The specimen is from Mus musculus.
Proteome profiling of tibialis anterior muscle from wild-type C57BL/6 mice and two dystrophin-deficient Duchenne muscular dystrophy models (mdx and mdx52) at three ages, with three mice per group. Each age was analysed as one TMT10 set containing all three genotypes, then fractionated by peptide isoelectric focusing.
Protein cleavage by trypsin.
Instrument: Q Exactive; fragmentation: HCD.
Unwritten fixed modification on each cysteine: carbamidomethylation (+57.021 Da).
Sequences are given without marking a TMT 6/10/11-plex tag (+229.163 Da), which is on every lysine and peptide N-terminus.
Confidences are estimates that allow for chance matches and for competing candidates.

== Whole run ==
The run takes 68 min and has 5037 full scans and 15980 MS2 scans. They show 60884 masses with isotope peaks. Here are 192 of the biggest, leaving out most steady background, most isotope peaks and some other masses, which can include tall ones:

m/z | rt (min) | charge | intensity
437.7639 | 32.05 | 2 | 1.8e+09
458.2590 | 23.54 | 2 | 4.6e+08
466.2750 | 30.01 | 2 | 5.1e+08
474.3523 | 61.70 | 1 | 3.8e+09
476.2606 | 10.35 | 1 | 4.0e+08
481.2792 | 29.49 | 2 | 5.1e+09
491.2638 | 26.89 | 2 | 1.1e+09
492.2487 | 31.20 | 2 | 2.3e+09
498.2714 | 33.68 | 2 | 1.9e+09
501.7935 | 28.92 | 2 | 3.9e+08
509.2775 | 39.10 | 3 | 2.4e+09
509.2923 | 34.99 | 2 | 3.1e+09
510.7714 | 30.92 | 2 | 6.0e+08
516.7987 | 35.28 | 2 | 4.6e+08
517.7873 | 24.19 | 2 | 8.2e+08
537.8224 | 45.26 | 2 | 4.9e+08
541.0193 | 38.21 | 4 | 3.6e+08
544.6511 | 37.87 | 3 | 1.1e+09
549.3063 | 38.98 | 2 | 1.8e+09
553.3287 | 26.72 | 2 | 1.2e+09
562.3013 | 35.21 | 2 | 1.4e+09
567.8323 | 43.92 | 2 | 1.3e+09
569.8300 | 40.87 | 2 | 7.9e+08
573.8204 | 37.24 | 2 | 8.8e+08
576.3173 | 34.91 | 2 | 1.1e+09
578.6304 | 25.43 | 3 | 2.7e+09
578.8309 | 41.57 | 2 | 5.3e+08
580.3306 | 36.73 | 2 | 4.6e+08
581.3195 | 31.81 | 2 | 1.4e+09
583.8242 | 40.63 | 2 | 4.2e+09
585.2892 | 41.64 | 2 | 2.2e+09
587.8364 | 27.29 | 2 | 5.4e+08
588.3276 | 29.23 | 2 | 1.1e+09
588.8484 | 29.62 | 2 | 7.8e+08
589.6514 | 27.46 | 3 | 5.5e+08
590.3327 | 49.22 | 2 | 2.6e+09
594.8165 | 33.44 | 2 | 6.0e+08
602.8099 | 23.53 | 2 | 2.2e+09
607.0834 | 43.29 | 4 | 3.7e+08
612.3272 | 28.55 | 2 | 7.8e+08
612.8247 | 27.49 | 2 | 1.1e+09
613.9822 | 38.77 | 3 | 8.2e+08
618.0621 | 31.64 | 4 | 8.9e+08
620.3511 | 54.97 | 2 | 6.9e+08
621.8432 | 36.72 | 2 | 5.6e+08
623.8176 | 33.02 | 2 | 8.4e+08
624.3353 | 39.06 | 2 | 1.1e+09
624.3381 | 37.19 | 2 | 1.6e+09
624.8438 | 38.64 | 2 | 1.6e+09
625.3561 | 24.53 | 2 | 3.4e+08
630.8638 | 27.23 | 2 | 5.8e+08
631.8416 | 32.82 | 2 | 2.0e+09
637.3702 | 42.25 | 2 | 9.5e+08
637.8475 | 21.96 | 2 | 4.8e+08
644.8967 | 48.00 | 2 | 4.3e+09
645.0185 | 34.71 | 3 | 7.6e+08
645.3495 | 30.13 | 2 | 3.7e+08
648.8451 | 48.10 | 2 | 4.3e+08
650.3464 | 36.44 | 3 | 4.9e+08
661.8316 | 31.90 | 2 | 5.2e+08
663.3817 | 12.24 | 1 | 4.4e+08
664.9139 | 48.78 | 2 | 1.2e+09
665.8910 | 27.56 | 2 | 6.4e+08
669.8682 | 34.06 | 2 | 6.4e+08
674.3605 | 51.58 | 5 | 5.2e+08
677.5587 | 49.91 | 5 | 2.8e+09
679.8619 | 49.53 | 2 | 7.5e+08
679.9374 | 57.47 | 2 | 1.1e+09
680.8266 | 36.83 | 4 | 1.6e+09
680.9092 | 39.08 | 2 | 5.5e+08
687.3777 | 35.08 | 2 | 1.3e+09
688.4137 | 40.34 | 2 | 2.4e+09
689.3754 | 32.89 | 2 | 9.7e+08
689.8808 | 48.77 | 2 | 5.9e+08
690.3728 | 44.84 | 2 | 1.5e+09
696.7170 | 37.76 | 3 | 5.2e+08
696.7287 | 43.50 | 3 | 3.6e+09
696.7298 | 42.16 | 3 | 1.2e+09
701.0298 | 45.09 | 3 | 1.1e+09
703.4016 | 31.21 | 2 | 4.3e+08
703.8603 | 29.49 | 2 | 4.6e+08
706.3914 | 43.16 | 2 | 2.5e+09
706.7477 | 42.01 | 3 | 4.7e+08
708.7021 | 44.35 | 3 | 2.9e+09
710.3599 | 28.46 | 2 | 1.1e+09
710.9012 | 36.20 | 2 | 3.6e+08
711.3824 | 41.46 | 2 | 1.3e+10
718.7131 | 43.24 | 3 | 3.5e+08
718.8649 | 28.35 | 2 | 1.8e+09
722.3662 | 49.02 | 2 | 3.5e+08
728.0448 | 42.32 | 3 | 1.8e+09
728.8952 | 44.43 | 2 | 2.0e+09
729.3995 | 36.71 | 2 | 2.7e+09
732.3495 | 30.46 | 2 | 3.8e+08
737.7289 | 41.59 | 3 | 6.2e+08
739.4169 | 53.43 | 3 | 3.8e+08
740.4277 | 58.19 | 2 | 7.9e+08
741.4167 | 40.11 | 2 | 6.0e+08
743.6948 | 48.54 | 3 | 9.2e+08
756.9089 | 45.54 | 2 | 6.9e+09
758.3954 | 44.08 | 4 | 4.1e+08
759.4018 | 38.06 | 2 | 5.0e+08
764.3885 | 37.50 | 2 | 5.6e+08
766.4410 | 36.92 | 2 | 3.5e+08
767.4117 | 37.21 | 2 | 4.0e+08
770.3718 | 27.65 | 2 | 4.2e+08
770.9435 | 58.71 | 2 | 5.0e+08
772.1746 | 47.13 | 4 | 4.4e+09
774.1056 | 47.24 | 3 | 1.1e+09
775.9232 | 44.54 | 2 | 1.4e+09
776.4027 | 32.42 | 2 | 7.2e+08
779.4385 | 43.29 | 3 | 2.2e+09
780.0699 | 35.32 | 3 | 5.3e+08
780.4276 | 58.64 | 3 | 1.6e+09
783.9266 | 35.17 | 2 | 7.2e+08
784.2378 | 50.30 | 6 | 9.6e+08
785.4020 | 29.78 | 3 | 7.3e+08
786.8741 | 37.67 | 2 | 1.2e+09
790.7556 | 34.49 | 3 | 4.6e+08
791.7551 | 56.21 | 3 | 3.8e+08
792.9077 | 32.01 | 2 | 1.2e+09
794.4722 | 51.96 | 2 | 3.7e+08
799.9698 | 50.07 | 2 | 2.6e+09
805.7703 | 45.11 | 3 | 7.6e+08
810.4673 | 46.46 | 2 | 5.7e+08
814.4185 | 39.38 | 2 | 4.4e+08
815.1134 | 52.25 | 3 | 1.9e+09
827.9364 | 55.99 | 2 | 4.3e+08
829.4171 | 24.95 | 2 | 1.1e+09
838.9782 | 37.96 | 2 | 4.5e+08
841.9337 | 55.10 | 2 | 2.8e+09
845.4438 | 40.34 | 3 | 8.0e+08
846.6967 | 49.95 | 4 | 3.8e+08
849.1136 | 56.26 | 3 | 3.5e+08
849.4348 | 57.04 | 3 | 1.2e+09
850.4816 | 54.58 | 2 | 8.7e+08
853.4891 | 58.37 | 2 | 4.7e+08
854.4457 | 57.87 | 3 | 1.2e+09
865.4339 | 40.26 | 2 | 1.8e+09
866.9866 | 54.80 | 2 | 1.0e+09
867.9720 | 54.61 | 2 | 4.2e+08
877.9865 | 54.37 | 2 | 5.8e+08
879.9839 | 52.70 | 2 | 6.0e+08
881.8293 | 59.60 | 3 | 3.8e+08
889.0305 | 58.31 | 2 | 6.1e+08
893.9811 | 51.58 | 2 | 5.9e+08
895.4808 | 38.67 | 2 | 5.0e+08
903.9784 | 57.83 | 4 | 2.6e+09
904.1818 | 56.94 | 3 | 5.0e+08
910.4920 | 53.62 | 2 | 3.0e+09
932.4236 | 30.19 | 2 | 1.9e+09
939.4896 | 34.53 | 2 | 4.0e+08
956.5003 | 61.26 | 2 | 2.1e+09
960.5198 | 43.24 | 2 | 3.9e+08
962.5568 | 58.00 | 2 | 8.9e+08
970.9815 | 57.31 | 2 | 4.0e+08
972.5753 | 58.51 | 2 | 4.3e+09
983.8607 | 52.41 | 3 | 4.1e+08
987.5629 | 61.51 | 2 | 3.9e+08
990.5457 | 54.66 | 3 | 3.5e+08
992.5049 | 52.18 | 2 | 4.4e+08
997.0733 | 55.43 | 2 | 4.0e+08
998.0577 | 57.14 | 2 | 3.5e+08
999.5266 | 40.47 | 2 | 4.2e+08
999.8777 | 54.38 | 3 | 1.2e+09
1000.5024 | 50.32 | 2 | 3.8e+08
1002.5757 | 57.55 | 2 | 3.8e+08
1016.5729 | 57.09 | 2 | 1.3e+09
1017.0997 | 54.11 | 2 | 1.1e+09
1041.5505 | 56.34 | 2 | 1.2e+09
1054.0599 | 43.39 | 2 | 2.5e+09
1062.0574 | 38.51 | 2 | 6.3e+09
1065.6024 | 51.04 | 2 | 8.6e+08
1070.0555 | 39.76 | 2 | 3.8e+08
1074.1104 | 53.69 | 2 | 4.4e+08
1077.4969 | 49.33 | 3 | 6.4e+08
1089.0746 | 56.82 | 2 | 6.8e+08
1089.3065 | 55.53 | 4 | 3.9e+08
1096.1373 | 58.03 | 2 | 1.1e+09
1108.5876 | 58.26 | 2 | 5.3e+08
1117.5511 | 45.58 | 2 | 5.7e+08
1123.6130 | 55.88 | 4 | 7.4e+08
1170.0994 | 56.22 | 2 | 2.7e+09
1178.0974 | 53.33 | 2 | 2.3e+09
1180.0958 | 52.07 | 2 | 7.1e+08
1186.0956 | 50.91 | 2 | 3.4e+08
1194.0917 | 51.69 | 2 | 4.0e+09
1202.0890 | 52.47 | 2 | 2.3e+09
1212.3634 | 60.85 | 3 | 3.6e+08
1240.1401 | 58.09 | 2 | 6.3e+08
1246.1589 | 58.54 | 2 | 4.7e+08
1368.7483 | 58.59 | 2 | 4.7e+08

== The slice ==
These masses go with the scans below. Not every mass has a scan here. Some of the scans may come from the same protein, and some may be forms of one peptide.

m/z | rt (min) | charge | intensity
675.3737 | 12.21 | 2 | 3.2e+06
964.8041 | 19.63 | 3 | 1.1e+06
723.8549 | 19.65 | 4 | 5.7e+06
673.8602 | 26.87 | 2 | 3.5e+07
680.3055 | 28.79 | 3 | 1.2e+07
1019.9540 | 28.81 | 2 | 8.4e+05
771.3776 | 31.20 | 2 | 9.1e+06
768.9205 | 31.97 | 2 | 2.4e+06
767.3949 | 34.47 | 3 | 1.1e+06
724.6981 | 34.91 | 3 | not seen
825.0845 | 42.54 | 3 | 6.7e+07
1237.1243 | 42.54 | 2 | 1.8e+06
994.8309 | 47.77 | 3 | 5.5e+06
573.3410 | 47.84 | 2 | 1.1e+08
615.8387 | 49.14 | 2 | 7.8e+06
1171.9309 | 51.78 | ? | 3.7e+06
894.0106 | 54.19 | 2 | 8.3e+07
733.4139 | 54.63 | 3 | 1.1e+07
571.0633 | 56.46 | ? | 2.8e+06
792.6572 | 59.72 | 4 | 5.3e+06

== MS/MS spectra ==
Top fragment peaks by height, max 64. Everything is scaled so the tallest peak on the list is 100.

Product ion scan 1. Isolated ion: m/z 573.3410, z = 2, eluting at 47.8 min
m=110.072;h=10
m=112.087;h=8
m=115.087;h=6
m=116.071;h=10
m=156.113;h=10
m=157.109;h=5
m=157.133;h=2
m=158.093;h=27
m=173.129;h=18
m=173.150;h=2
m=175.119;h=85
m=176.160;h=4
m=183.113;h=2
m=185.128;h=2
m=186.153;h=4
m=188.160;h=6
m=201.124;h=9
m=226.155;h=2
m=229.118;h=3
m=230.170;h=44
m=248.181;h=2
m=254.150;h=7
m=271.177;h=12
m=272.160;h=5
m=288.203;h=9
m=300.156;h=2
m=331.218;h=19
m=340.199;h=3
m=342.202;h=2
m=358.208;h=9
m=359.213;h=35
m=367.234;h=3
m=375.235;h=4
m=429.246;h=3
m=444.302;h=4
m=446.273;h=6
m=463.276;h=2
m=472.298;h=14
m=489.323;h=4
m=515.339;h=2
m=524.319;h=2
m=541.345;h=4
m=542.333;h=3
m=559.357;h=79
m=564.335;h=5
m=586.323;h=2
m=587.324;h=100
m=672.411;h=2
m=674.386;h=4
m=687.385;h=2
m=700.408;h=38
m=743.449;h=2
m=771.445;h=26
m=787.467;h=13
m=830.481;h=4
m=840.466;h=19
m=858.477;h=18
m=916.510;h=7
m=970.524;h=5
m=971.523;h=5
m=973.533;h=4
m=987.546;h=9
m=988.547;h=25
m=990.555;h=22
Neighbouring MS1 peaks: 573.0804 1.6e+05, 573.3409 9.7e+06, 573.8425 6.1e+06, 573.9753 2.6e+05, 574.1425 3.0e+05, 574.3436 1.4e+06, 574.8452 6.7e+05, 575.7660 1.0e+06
Fragment annotation: 112.09: imm. R-17, 157.11: y1-18, 157.13: LA-28 internal, 158.09: y1-17, 173.13: SL-28 internal, 175.12: y1, 183.11: SL-18 internal, 185.13: LA internal, 201.12: SL internal, 229.12: LD internal, 230.17: whole tag, 254.15: LAS-18 internal, 271.18: y2-17, 272.16: LAS internal, 288.20: y2, 300.16: DLA internal, 331.22: a1, 342.20: LDL internal, 358.21: y3-17, 359.21: b1, 375.24: y3, 429.25: y4-17, 444.30: a2, 446.27: y4, 472.30: b2, 541.35: y5-18, 542.33: y5-17, 559.36: y5, 564.34: prec-18^2, 587.32: b3, 672.41: a4, 674.39: y6, 700.41: b4, 743.45: a5, 771.45: b5, 787.47: y7, 830.48: a6, 840.47: b6-18, 858.48: b6
What it could be: {"ELDLASLR": 0.99}

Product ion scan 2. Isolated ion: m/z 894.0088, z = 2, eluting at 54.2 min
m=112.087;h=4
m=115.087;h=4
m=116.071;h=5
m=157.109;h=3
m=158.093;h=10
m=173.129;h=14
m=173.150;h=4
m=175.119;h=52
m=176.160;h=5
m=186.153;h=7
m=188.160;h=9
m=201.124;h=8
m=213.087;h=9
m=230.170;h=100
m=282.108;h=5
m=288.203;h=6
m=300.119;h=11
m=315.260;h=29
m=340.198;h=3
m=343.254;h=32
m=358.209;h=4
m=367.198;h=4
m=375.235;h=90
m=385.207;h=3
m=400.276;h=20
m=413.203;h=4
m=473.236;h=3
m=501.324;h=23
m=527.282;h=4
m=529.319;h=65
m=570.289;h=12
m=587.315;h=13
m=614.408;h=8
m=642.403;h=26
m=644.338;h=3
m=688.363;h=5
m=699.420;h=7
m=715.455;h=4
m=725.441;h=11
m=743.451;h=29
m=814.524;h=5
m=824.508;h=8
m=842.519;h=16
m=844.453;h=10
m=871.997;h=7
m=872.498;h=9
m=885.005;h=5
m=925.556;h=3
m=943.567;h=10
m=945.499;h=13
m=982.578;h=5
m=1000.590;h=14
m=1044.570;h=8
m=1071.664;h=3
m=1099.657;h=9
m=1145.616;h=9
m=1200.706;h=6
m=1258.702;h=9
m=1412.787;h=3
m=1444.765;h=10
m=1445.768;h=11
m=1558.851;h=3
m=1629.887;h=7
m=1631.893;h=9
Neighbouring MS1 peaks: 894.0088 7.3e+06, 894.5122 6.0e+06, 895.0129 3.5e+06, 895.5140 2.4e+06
Fragment annotation: 112.09: imm. R-17, 157.11: y1-18, 158.09: y1-17, 173.13: TV-28 internal, 175.12: y1, 201.12: TV internal, 213.09: PD internal, 230.17: whole tag, 282.11: PDS-18 internal, 288.20: y2, 300.12: PDS internal, 315.26: a1, 343.25: b1, 358.21: y3-17, 375.24: y3, 400.28: b2, 413.20: VTPD internal, 473.24: y4-17, 501.32: a3, 529.32: b3, 570.29: y5-17, 587.32: y5, 614.41: a4, 642.40: b4, 688.36: y6, 715.46: a5, 725.44: b5-18, 743.45: b5, 814.52: a6, 824.51: b6-18, 842.52: b6, 844.45: y8, 885.01: prec-18^2, 925.56: b7-18, 943.57: b7, 945.50: y9, 982.58: b8-18, 1000.59: b8, 1044.57: y10, 1071.66: a9, 1099.66: b9, 1145.62: y11, 1200.71: b10, 1258.70: y12, 1412.79: b12, 1444.77: y14, 1445.77: y14 iso1
What it could be: {"LGELTVTGVTPDSLR": 0.99}

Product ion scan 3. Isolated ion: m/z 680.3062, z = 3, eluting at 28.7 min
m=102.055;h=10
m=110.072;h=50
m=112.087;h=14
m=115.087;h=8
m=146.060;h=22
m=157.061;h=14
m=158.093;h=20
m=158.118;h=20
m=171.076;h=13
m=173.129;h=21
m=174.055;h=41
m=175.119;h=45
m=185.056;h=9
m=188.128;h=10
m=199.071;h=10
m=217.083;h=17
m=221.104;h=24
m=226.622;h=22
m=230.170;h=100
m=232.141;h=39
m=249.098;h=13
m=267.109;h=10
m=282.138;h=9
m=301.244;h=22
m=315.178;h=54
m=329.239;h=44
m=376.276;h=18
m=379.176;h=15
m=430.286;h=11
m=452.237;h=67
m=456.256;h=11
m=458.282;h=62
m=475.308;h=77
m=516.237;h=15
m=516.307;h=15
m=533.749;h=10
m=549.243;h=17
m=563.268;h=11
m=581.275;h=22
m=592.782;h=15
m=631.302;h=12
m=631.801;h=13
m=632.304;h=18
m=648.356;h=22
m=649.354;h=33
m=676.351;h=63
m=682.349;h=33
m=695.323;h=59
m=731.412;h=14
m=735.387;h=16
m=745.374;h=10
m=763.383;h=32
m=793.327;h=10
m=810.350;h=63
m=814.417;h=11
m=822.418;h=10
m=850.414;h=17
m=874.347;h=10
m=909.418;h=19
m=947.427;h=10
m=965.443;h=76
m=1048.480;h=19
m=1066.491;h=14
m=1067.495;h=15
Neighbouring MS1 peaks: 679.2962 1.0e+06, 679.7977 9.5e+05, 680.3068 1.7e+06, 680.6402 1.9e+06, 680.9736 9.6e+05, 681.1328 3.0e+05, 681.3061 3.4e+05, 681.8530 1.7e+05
Fragment annotation: 102.06: imm. E, 110.07: imm. H, 112.09: imm. R-17, 158.09: y1-17, 175.12: y1, 230.17: whole tag, 232.14: y2, 301.24: a1, 315.18: y3-64, 329.24: b1, 379.18: y3, 430.29: a2, 452.24: y4-64, 458.28: b2, 516.24: y4, 648.36: a3, 676.35: b3, 695.32: y6-64, 735.39: a4, 745.37: b4-18, 763.38: b4, 810.35: y7-64, 822.42: a5, 850.41: b5, 874.35: y7, 909.42: y8-64, 947.43: b6-18, 965.44: b6, 1048.48: b7-18, 1066.49: b7, 1067.50: b7 iso1
What it could be: {"VEW[Dioxidation]SSDTVDNEHM[Oxidation]GR": 0.90}

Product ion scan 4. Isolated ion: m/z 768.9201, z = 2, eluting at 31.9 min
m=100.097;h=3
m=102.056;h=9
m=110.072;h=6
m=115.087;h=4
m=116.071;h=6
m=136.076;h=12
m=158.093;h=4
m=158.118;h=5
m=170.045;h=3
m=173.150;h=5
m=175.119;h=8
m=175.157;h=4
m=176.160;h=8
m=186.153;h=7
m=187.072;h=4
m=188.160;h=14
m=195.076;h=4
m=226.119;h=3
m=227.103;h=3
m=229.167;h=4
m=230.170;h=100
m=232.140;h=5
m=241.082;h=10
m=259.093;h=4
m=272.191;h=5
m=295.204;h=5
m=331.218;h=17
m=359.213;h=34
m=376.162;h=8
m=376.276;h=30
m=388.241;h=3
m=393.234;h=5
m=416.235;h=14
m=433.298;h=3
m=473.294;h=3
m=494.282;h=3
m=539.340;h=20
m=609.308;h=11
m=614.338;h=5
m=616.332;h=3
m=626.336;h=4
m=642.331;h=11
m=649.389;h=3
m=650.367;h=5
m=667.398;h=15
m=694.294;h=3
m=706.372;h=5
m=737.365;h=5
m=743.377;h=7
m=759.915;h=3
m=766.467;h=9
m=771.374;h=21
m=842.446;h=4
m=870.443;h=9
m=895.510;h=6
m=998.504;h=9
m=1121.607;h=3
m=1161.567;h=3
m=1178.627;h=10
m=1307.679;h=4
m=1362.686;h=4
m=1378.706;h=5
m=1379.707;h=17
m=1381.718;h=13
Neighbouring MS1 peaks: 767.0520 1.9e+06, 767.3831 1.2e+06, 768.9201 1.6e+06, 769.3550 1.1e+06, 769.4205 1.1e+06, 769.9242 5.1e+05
Fragment annotation: 102.06: imm. E, 136.08: imm. Y, 227.10: PE internal, 230.17: whole tag, 241.08: EE-18 internal, 259.09: EE internal, 331.22: a1, 359.21: b1, 376.28: y1, 388.24: a2, 416.24: b2, 539.34: y2, 614.34: a4, 642.33: b4, 649.39: y3-18, 650.37: y3-17, 667.40: y3, 743.38: a5, 759.92: prec-18^2, 766.47: y4, 771.37: b5, 842.45: a6, 870.44: b6, 895.51: y5, 998.50: b7, 1121.61: y7, 1161.57: b8, 1178.63: y8
What it could be: {"EGPEEVQYK": 0.99}

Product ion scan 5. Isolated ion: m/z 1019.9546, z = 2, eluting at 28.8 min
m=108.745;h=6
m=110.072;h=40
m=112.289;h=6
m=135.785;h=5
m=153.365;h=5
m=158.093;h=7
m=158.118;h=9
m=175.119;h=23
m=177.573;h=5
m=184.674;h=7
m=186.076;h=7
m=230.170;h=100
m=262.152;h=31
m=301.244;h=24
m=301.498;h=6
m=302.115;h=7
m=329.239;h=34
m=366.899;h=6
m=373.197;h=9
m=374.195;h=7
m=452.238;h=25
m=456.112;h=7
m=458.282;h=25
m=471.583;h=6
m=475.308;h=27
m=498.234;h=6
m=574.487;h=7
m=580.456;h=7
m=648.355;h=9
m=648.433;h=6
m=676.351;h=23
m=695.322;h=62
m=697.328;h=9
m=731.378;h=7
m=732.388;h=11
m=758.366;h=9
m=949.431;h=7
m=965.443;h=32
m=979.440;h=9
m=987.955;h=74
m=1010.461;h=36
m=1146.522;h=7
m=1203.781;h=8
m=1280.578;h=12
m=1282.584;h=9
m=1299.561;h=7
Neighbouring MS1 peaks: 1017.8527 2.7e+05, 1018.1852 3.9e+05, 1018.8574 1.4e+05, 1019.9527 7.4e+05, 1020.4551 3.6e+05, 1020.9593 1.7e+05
Fragment annotation: 110.07: imm. H, 158.09: y1-17, 175.12: y1, 230.17: whole tag, 301.24: a1, 329.24: b1, 452.24: y4-64, 458.28: b2, 648.36: a3, 676.35: b3, 695.32: y6-64, 965.44: b6, 987.96: prec-64^2, 1010.46: y9-64, 1280.58: b9, 1299.56: y12-64
What it could be: {"VEW[Dioxidation]SSDTVDNEHM[Oxidation]GR": 0.35}

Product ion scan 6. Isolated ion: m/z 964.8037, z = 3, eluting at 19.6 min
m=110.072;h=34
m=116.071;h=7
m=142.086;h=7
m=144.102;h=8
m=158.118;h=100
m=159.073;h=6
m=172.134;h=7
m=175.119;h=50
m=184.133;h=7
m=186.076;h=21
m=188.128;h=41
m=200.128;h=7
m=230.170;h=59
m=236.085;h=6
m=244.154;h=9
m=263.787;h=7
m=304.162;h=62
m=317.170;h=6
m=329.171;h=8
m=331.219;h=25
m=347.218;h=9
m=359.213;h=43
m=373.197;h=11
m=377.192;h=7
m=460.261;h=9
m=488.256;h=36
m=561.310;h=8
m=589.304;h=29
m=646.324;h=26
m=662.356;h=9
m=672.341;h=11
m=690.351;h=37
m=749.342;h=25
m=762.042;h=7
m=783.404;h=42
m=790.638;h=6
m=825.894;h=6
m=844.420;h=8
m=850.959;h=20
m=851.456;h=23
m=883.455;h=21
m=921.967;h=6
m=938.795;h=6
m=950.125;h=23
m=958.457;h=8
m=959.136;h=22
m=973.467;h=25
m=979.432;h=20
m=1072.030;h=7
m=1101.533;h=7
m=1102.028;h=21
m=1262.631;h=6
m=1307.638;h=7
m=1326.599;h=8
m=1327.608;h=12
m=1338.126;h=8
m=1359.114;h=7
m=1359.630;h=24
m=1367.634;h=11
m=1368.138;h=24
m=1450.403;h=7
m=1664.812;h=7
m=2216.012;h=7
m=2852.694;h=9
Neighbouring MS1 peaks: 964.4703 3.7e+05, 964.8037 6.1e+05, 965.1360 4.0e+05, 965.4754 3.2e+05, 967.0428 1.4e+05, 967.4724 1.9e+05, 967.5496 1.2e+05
Fragment annotation: 110.07: imm. H, 175.12: y1, 230.17: whole tag, 304.16: y2, 331.22: a1, 359.21: b1, 460.26: a2, 488.26: b2, 561.31: a3, 589.30: b3, 662.36: a4, 672.34: b4-18, 690.35: b4, 749.34: y7, 783.40: y13^2, 844.42: b6, 958.46: prec-18^3, 973.47: b7, 979.43: y9, 1072.03: b16^2, 1101.53: y19^2, 1102.03: y19^2 iso1, 1326.60: b10, 1327.61: b10 iso1
What it could be: {"EETTPGEHTDTGKATEGTASEER at M+1": 0.99}

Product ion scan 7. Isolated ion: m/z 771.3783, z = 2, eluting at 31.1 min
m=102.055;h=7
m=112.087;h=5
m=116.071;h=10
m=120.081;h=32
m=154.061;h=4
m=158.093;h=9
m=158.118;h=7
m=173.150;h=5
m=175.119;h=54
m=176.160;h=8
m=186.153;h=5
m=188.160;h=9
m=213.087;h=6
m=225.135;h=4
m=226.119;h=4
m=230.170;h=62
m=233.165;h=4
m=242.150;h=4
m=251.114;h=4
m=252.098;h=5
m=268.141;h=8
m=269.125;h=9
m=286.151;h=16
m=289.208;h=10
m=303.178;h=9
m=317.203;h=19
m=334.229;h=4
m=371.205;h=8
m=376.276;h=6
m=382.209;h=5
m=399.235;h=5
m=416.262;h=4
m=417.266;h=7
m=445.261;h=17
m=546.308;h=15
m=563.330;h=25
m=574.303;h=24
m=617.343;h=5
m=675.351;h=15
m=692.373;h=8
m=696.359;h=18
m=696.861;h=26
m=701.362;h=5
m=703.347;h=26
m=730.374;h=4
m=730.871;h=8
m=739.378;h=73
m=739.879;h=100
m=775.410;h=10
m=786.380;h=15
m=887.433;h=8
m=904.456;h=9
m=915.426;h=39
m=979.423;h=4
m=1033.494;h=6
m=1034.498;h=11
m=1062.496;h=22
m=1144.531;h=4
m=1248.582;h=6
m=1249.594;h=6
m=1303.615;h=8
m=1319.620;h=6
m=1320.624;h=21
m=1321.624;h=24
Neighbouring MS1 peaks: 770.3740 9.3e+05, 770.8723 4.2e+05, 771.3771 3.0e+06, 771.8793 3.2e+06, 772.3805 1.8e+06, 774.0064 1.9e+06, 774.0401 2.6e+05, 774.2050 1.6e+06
Fragment annotation: 102.06: imm. E, 112.09: imm. R-17, 120.08: imm. F, 158.09: y1-17, 175.12: y1, 230.17: whole tag, 286.15: y2-17, 289.21: a1, 303.18: y2, 317.20: b1, 399.24: y3-17, 416.26: y3, 417.27: a2, 445.26: b2, 546.31: a3, 563.33: y4, 574.30: b3, 675.35: y5-17, 692.37: y5, 703.35: b4, 739.38: prec-64^2, 739.88: prec-64^2 iso1, 775.41: y6-64, 786.38: b5-64, 904.46: y7-64, 915.43: b6-64, 979.42: b6, 1033.49: y8-64, 1062.50: b7-64
What it could be: {"SQEEM[Oxidation]EFIQR": 0.99}

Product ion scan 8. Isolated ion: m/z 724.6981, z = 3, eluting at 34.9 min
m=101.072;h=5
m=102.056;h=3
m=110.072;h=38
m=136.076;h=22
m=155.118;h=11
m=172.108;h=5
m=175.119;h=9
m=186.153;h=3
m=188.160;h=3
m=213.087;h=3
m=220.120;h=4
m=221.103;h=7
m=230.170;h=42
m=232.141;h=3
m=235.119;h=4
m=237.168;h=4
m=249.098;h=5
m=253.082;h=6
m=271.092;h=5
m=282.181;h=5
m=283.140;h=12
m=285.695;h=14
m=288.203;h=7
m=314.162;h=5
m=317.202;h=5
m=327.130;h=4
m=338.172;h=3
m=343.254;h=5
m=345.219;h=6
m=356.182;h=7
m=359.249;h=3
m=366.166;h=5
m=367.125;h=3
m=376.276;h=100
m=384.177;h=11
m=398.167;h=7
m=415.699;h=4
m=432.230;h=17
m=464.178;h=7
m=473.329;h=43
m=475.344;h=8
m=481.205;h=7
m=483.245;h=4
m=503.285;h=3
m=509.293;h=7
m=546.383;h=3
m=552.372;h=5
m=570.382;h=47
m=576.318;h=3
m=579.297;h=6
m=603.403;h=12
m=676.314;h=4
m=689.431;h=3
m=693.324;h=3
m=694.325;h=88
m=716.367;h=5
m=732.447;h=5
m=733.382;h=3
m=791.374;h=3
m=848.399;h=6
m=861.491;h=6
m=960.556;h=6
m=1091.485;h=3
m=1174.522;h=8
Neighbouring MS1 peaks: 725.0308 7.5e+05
Fragment annotation: nothing assigned
What it could be: no reliable match

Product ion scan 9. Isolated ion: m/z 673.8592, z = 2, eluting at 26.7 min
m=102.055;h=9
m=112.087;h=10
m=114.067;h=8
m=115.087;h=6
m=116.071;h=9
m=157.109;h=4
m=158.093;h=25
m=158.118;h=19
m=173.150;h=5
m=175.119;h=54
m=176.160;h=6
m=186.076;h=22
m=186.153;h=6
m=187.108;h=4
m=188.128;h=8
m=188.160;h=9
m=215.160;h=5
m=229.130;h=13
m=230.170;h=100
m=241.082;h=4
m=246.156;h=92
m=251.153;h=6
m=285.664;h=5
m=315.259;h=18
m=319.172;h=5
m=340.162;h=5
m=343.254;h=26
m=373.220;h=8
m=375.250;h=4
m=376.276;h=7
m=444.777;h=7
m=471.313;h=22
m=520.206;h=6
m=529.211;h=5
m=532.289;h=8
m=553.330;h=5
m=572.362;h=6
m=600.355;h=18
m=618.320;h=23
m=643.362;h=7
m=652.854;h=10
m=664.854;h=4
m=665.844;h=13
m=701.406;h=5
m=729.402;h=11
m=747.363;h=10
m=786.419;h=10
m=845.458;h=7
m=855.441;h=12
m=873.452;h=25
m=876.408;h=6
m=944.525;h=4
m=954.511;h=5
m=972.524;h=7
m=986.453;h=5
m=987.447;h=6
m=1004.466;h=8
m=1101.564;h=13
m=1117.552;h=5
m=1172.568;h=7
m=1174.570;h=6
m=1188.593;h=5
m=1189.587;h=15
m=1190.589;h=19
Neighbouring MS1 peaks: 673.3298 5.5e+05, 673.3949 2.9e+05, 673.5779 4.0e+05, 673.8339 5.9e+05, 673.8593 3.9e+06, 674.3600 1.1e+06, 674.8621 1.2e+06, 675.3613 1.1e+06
Fragment annotation: 102.06: imm. E, 112.09: imm. R-17, 157.11: y1-18, 158.09: y1-17, 175.12: y1, 187.11: SV internal, 229.13: y2-17, 230.17: whole tag, 246.16: y2, 315.26: a1, 343.25: b1, 471.31: b2, 572.36: a3, 600.36: b3, 618.32: y6, 664.85: prec-18^2, 701.41: a4, 729.40: b4, 747.36: y7, 786.42: b5, 845.46: a6, 855.44: b6-18, 873.45: b6, 876.41: y8, 944.53: a7, 954.51: b7-18, 972.52: b7, 986.45: y9-18, 987.45: y9-17, 1004.47: y9, 1101.56: b8
What it could be: {"LQEEGSVEAR": 0.99}

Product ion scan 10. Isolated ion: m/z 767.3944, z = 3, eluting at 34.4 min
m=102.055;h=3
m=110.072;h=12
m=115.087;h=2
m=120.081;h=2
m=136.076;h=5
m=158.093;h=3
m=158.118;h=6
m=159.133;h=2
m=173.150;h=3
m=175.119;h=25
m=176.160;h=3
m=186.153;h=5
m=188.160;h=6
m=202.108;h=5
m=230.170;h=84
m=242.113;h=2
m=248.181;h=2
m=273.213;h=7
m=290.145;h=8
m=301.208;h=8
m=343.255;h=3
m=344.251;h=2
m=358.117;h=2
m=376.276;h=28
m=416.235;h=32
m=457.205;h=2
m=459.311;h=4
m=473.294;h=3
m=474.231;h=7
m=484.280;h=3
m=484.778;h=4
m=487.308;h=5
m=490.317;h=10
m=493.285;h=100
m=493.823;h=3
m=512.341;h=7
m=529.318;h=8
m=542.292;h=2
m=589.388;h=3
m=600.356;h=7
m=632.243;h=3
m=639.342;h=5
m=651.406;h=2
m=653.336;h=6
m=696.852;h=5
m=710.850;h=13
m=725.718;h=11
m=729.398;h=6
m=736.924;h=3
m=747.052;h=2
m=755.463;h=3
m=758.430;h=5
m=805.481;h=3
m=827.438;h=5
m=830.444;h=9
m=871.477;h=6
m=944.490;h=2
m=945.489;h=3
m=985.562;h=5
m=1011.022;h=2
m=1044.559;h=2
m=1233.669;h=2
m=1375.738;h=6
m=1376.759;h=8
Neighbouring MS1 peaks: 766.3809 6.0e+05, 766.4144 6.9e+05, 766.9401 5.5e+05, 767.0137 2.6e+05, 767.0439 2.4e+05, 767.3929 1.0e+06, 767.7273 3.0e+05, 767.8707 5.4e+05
Fragment annotation: nothing assigned
What it could be: unknown
Seems to contain ions of: ADIAESQVNK (2+, m/z 766.94): 376.28: y1, 416.24: b2, 490.32: y2, 529.32: b3, 589.39: y3, 600.36: b4, 729.40: b5, 944.49: b7

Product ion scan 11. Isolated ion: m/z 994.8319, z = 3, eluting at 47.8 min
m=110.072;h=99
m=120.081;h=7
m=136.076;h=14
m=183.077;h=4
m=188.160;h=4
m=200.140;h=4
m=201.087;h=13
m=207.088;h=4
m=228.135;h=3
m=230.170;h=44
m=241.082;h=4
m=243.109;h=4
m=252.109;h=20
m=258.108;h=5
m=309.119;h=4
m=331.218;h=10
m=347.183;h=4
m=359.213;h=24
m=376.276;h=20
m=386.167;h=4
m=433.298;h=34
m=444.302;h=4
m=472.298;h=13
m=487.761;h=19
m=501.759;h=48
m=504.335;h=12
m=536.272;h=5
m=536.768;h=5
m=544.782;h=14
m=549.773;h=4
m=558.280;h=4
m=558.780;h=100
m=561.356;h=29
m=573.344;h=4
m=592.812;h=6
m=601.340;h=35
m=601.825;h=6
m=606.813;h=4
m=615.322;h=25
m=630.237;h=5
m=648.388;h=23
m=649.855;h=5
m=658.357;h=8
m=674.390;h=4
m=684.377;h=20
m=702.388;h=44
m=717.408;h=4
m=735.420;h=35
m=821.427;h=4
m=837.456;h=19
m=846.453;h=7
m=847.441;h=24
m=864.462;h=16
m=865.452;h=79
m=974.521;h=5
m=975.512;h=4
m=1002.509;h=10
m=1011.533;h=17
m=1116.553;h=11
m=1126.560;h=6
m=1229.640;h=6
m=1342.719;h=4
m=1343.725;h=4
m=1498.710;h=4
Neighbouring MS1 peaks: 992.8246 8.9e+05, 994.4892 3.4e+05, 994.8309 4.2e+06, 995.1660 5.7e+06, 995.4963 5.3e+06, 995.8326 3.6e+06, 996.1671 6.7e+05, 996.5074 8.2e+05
Fragment annotation: 110.07: imm. H, 120.08: imm. F, 136.08: imm. Y, 183.08: E[Methyl]G-18 internal, 200.14: NL-28 internal, 201.09: E[Methyl]G internal, 228.14: NL internal, 230.17: whole tag, 243.11: GGQ internal, 252.11: HN internal, 258.11: QE internal, 331.22: a1, 359.21: b1, 376.28: y1, 386.17: E[Methyl]GGQ internal, 433.30: y2, 444.30: a2, 472.30: b2, 501.76: b6^2, 504.34: y3, 549.77: b7-18^2, 558.78: b7^2, 561.36: y4, 573.34: a3, 601.34: b3, 606.81: b8-17^2, 615.32: b8^2, 648.39: y5, 674.39: a4, 684.38: b4-18, 702.39: b4, 717.41: y6-18, 735.42: y6, 837.46: a5, 846.45: y7-18, 847.44: b5-18, 864.46: y7, 865.45: b5, 974.52: a6, 1002.51: b6, 1011.53: y8, 1116.55: b7, 1126.56: y9, 1229.64: b8, 1342.72: b9, 1343.73: b9 iso1
What it could be: {"EIETYHNLLE[Methyl]GGQEDFESSGAGK": 0.45, "EIETYHNLLEGGQE[Methyl]DFESSGAGK": 0.45}

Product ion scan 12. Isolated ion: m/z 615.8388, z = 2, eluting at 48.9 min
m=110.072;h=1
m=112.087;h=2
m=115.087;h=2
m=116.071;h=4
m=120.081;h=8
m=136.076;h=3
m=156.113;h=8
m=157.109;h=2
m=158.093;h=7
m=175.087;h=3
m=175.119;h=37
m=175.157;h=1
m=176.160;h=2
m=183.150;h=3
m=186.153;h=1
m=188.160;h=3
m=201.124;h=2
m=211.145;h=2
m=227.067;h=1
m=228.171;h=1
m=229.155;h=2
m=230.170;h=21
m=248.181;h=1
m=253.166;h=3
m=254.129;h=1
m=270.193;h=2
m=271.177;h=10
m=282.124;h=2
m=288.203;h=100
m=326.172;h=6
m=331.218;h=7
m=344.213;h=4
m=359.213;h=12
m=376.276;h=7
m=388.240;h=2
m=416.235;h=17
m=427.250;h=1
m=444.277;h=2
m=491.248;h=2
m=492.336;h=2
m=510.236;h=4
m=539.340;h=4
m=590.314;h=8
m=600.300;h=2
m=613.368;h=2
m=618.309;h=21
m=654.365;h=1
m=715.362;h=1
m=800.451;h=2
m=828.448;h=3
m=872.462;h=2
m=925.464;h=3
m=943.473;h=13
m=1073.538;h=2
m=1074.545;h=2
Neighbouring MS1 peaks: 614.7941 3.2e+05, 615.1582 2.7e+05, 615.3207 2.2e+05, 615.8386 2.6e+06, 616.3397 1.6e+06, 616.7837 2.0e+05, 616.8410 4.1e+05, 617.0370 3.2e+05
Fragment annotation: 112.09: imm. R-17, 157.11: y1-18, 158.09: y1-17, 175.12: y1, 183.15: PL-28 internal, 211.15: PL internal, 230.17: whole tag, 270.19: y2-18, 271.18: y2-17, 288.20: y2, 326.17: PLD internal, 331.22: a1, 359.21: b1, 388.24: a2, 416.24: b2, 590.31: a3, 600.30: b3-18, 613.37: y5, 618.31: b3, 715.36: b4, 800.45: a5, 828.45: b5, 872.46: y7, 925.46: b6-18, 943.47: b6
What it could be: {"EGW[Oxidation]PLDIR": 0.90}

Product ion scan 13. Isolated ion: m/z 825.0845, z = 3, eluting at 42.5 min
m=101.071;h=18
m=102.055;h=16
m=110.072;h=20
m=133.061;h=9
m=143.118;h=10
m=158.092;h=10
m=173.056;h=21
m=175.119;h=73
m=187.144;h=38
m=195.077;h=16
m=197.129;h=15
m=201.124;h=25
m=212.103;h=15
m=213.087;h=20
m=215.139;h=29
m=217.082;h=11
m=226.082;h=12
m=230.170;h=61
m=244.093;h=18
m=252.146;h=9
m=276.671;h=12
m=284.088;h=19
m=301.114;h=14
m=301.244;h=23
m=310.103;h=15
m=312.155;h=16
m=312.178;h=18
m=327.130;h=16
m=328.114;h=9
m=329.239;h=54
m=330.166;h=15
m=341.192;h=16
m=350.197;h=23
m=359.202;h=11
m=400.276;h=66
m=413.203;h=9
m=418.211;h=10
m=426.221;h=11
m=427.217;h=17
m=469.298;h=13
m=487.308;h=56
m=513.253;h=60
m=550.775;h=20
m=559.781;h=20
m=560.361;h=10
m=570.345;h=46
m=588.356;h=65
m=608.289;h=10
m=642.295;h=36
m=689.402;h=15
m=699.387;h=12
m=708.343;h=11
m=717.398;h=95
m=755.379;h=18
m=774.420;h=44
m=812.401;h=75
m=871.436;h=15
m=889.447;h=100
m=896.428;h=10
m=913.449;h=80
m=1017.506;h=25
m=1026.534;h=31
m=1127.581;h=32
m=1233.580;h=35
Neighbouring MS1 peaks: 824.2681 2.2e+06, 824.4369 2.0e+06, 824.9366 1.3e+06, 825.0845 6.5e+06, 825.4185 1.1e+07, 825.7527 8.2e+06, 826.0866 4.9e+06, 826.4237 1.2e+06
Fragment annotation: 101.07: imm. Q, 102.06: imm. E, 110.07: imm. H, 158.09: y1-17, 173.06: GD internal, 175.12: y1, 187.14: IT-28 internal, 197.13: IT-18 internal, 215.14: IT internal, 217.08: TD internal, 230.17: whole tag, 244.09: DQ internal, 301.11: GDQ internal, 301.24: a1, 312.16: TDI-18 internal, 312.18: y2, 329.24: b1, 330.17: TDI internal, 400.28: b2, 426.22: y3, 469.30: b3-18, 487.31: b3, 513.25: y4, 560.36: a4, 570.35: b4-18, 588.36: b4, 642.30: y5, 689.40: a5, 699.39: b5-18, 717.40: b5, 755.38: y6, 774.42: b6, 812.40: y7, 871.44: b7-18, 889.45: b7, 896.43: y8-17, 913.45: y8, 1017.51: b8, 1026.53: y9, 1127.58: y10, 1233.58: b10
What it could be: {"VASTEGDQTDITLTGLESNHR": 0.99}

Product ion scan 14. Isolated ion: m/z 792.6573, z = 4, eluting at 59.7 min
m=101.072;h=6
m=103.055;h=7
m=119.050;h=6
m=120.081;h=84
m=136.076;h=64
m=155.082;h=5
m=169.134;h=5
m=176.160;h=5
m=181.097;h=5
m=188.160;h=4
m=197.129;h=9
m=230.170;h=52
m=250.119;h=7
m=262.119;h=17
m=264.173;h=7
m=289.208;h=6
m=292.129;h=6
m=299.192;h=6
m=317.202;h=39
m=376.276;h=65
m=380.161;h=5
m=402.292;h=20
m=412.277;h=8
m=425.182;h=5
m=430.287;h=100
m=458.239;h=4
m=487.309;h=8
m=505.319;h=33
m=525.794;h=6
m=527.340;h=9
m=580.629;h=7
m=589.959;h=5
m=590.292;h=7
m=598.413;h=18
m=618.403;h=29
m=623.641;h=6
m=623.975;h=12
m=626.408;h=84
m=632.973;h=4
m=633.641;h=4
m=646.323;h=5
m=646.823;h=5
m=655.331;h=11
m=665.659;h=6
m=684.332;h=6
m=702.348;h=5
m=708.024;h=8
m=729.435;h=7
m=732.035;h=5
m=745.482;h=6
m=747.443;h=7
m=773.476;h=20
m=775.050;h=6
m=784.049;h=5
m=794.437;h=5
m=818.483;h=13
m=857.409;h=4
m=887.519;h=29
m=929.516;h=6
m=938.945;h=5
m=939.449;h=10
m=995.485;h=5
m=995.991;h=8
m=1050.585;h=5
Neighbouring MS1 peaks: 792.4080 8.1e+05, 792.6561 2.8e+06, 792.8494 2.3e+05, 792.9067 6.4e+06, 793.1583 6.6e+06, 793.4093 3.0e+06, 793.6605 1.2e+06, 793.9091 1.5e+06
Fragment annotation: 101.07: imm. Q, 120.08: imm. F, 136.08: imm. Y, 155.08: PG internal, 169.13: PV-28 internal, 197.13: PV internal, 230.17: whole tag, 262.12: FN internal, 289.21: a1, 292.13: YQ internal, 317.20: b1, 376.28: y1, 402.29: a2, 412.28: b2-18, 425.18: FNY internal, 430.29: b2, 458.24: PVFN internal, 487.31: y2-18, 505.32: y2, 527.34: b3, 598.41: a4, 618.40: y3, 626.41: b4, 729.44: y4-18, 745.48: a5, 747.44: y4, 773.48: b5, 818.48: y5, 857.41: y13^2, 887.52: b6, 929.52: y6-18, 938.95: y14^2, 939.45: y14^2 iso1, 995.49: y15^2, 995.99: y15^2 iso1, 1050.59: b7
What it could be: {"SIPVFNYQLYFQEPGVAEAELEK + a calcium ion in place of two protons (+37.947 Da) (site open)": 0.90}

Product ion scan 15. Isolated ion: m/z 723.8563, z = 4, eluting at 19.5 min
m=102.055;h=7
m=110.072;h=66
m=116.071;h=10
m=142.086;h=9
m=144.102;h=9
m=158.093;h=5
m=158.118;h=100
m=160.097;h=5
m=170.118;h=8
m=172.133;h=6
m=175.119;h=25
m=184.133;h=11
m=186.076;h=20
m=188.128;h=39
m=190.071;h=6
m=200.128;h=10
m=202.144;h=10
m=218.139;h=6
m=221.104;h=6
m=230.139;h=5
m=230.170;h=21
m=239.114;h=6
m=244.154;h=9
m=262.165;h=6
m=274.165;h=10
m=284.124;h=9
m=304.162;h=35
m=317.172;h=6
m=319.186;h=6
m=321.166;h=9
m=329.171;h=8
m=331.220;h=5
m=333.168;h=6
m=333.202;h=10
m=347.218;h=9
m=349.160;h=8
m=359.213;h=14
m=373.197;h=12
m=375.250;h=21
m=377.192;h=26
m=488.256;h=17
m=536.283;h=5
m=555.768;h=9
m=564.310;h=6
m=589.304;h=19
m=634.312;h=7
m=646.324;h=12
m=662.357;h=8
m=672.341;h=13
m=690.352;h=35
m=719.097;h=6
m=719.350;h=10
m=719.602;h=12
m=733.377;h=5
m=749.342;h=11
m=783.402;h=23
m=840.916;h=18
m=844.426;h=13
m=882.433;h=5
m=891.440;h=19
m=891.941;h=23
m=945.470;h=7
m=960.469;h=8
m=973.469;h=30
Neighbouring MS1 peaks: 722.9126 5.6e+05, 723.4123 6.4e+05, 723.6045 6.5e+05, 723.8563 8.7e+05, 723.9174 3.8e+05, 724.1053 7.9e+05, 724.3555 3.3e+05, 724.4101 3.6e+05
Fragment annotation: 102.06: imm. E, 110.07: imm. H, 158.09: y1-17, 175.12: y1, 221.10: HT-18 internal, 230.17: whole tag, 239.11: HT internal, 284.12: PGE internal, 304.16: y2, 331.22: a1, 359.21: b1, 488.26: b2, 555.77: b8^2, 589.30: b3, 662.36: a4, 672.34: b4-18, 690.35: b4, 719.10: prec-18^4, 719.35: prec-17^4, 719.60: prec-17^4 iso1, 749.34: y7, 783.40: y13^2, 840.92: y14^2, 844.43: b6, 882.43: y15-18^2, 891.44: y15^2, 891.94: y15^2 iso1, 945.47: a7, 973.47: b7
What it could be: {"EETTPGEHTDTGKATEGTASEER at M+1": 0.99}

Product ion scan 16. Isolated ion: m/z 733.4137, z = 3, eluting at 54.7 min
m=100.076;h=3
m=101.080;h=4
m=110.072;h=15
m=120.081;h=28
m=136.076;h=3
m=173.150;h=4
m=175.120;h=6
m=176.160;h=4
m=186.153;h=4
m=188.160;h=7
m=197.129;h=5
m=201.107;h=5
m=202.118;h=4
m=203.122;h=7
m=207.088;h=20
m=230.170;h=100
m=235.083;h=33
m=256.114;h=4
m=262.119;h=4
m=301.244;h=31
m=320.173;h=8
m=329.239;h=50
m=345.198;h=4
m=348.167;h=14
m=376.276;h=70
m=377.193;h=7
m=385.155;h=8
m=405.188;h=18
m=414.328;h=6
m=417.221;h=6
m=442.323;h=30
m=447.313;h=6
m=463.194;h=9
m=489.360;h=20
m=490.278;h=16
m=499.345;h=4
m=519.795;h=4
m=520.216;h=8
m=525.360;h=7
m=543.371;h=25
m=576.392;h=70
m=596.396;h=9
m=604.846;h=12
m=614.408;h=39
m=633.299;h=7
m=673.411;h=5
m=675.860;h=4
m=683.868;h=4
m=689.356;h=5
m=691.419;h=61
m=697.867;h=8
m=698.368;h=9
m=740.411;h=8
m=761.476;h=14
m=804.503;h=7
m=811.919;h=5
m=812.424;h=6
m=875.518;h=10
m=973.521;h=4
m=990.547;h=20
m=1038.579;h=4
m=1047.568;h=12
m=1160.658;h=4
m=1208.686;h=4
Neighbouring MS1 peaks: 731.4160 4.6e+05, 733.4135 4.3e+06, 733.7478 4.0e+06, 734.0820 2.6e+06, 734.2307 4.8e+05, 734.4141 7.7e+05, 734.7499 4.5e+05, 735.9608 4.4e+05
Fragment annotation: 110.07: imm. H, 120.08: imm. F, 207.09: N[Ammonia-loss]H-28 internal, 230.17: whole tag, 235.08: N[Ammonia-loss]H internal, 262.12: FN internal, 301.24: a1, 329.24: b1, 348.17: LN[Ammonia-loss]H internal, 376.28: y1, 405.19: GLN[Ammonia-loss]H internal, 414.33: a2, 442.32: b2, 463.19: N[Ammonia-loss]HLD internal, 489.36: y2, 519.80: y7^2, 525.36: b3-18, 543.37: b3, 576.39: y3, 596.40: b4-18, 604.85: y9^2, 614.41: b4, 673.41: y4-18, 689.36: b11-17^2, 691.42: y4, 697.87: b11^2, 698.37: b11^2 iso1, 761.48: b5, 804.50: y5, 811.92: b13^2, 812.42: b13^2 iso1, 875.52: b6, 973.52: b7-17, 990.55: b7, 1038.58: y7, 1047.57: b8, 1160.66: b9, 1208.69: y9
What it could be: {"VITAFNDGLN[Ammonia-loss]HLDSLK": 0.75}

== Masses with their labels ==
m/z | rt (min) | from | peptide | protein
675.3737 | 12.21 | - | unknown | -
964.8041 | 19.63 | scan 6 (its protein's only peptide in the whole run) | EETTPGEHTDTGKATEGTASEER at M+1 | Rcsd1 (rests on one peptide)
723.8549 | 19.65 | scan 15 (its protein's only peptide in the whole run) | EETTPGEHTDTGKATEGTASEER at M+1 | Rcsd1 (rests on one peptide)
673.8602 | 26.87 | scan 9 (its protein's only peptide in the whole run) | LQEEGSVEAR | Ccdc124 (rests on one peptide)
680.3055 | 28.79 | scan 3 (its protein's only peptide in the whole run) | VEW[Dioxidation]SSDTVDNEHM[Oxidation]GR | Ppp1r11 (rests on one peptide)
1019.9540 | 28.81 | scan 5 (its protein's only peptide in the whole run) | VEW[Dioxidation]SSDTVDNEHM[Oxidation]GR (only a guess) | Ppp1r11, if the peptide is right (rests on one peptide)
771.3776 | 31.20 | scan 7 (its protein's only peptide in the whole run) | SQEEM[Oxidation]EFIQR | Kgd4 (rests on one peptide)
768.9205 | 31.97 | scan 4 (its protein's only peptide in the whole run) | EGPEEVQYK | Focad (rests on one peptide)
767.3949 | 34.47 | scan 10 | unknown | -
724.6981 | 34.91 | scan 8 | unknown | -
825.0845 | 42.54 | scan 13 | VASTEGDQTDITLTGLESNHR | Tnxb
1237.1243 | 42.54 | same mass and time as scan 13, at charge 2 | VASTEGDQTDITLTGLESNHR | Tnxb
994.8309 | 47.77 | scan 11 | EIETYHNLLE[Methyl]GGQEDFESSGAGK (site uncertain) | KRT9 of Homo sapiens (or a close relative), a contaminant
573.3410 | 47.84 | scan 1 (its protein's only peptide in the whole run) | ELDLASLR | Rdh14 (rests on one peptide)
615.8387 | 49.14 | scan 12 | EGW[Oxidation]PLDIR | Aco2
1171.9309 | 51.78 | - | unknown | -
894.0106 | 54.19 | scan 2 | LGELTVTGVTPDSLR | Tnxb
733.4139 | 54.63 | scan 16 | VITAFNDGLN[Ammonia-loss]HLDSLK (uncertain) | Hbb-b1 (or a close relative), if the peptide is right
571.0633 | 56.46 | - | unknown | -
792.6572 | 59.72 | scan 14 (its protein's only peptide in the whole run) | SIPVFNYQLYFQEPGVAEAELEK and a calcium ion in place of two protons (+37.947 Da), position not fixed by the fragments | Ephx2 (rests on one peptide)

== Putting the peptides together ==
- Scans 2 and 13: 2 peptides of Tenascin XB (Tnxb, A0A5F8MPH8). These scans cover residues 1487-1501 and 2243-2263 of its 4356 residues.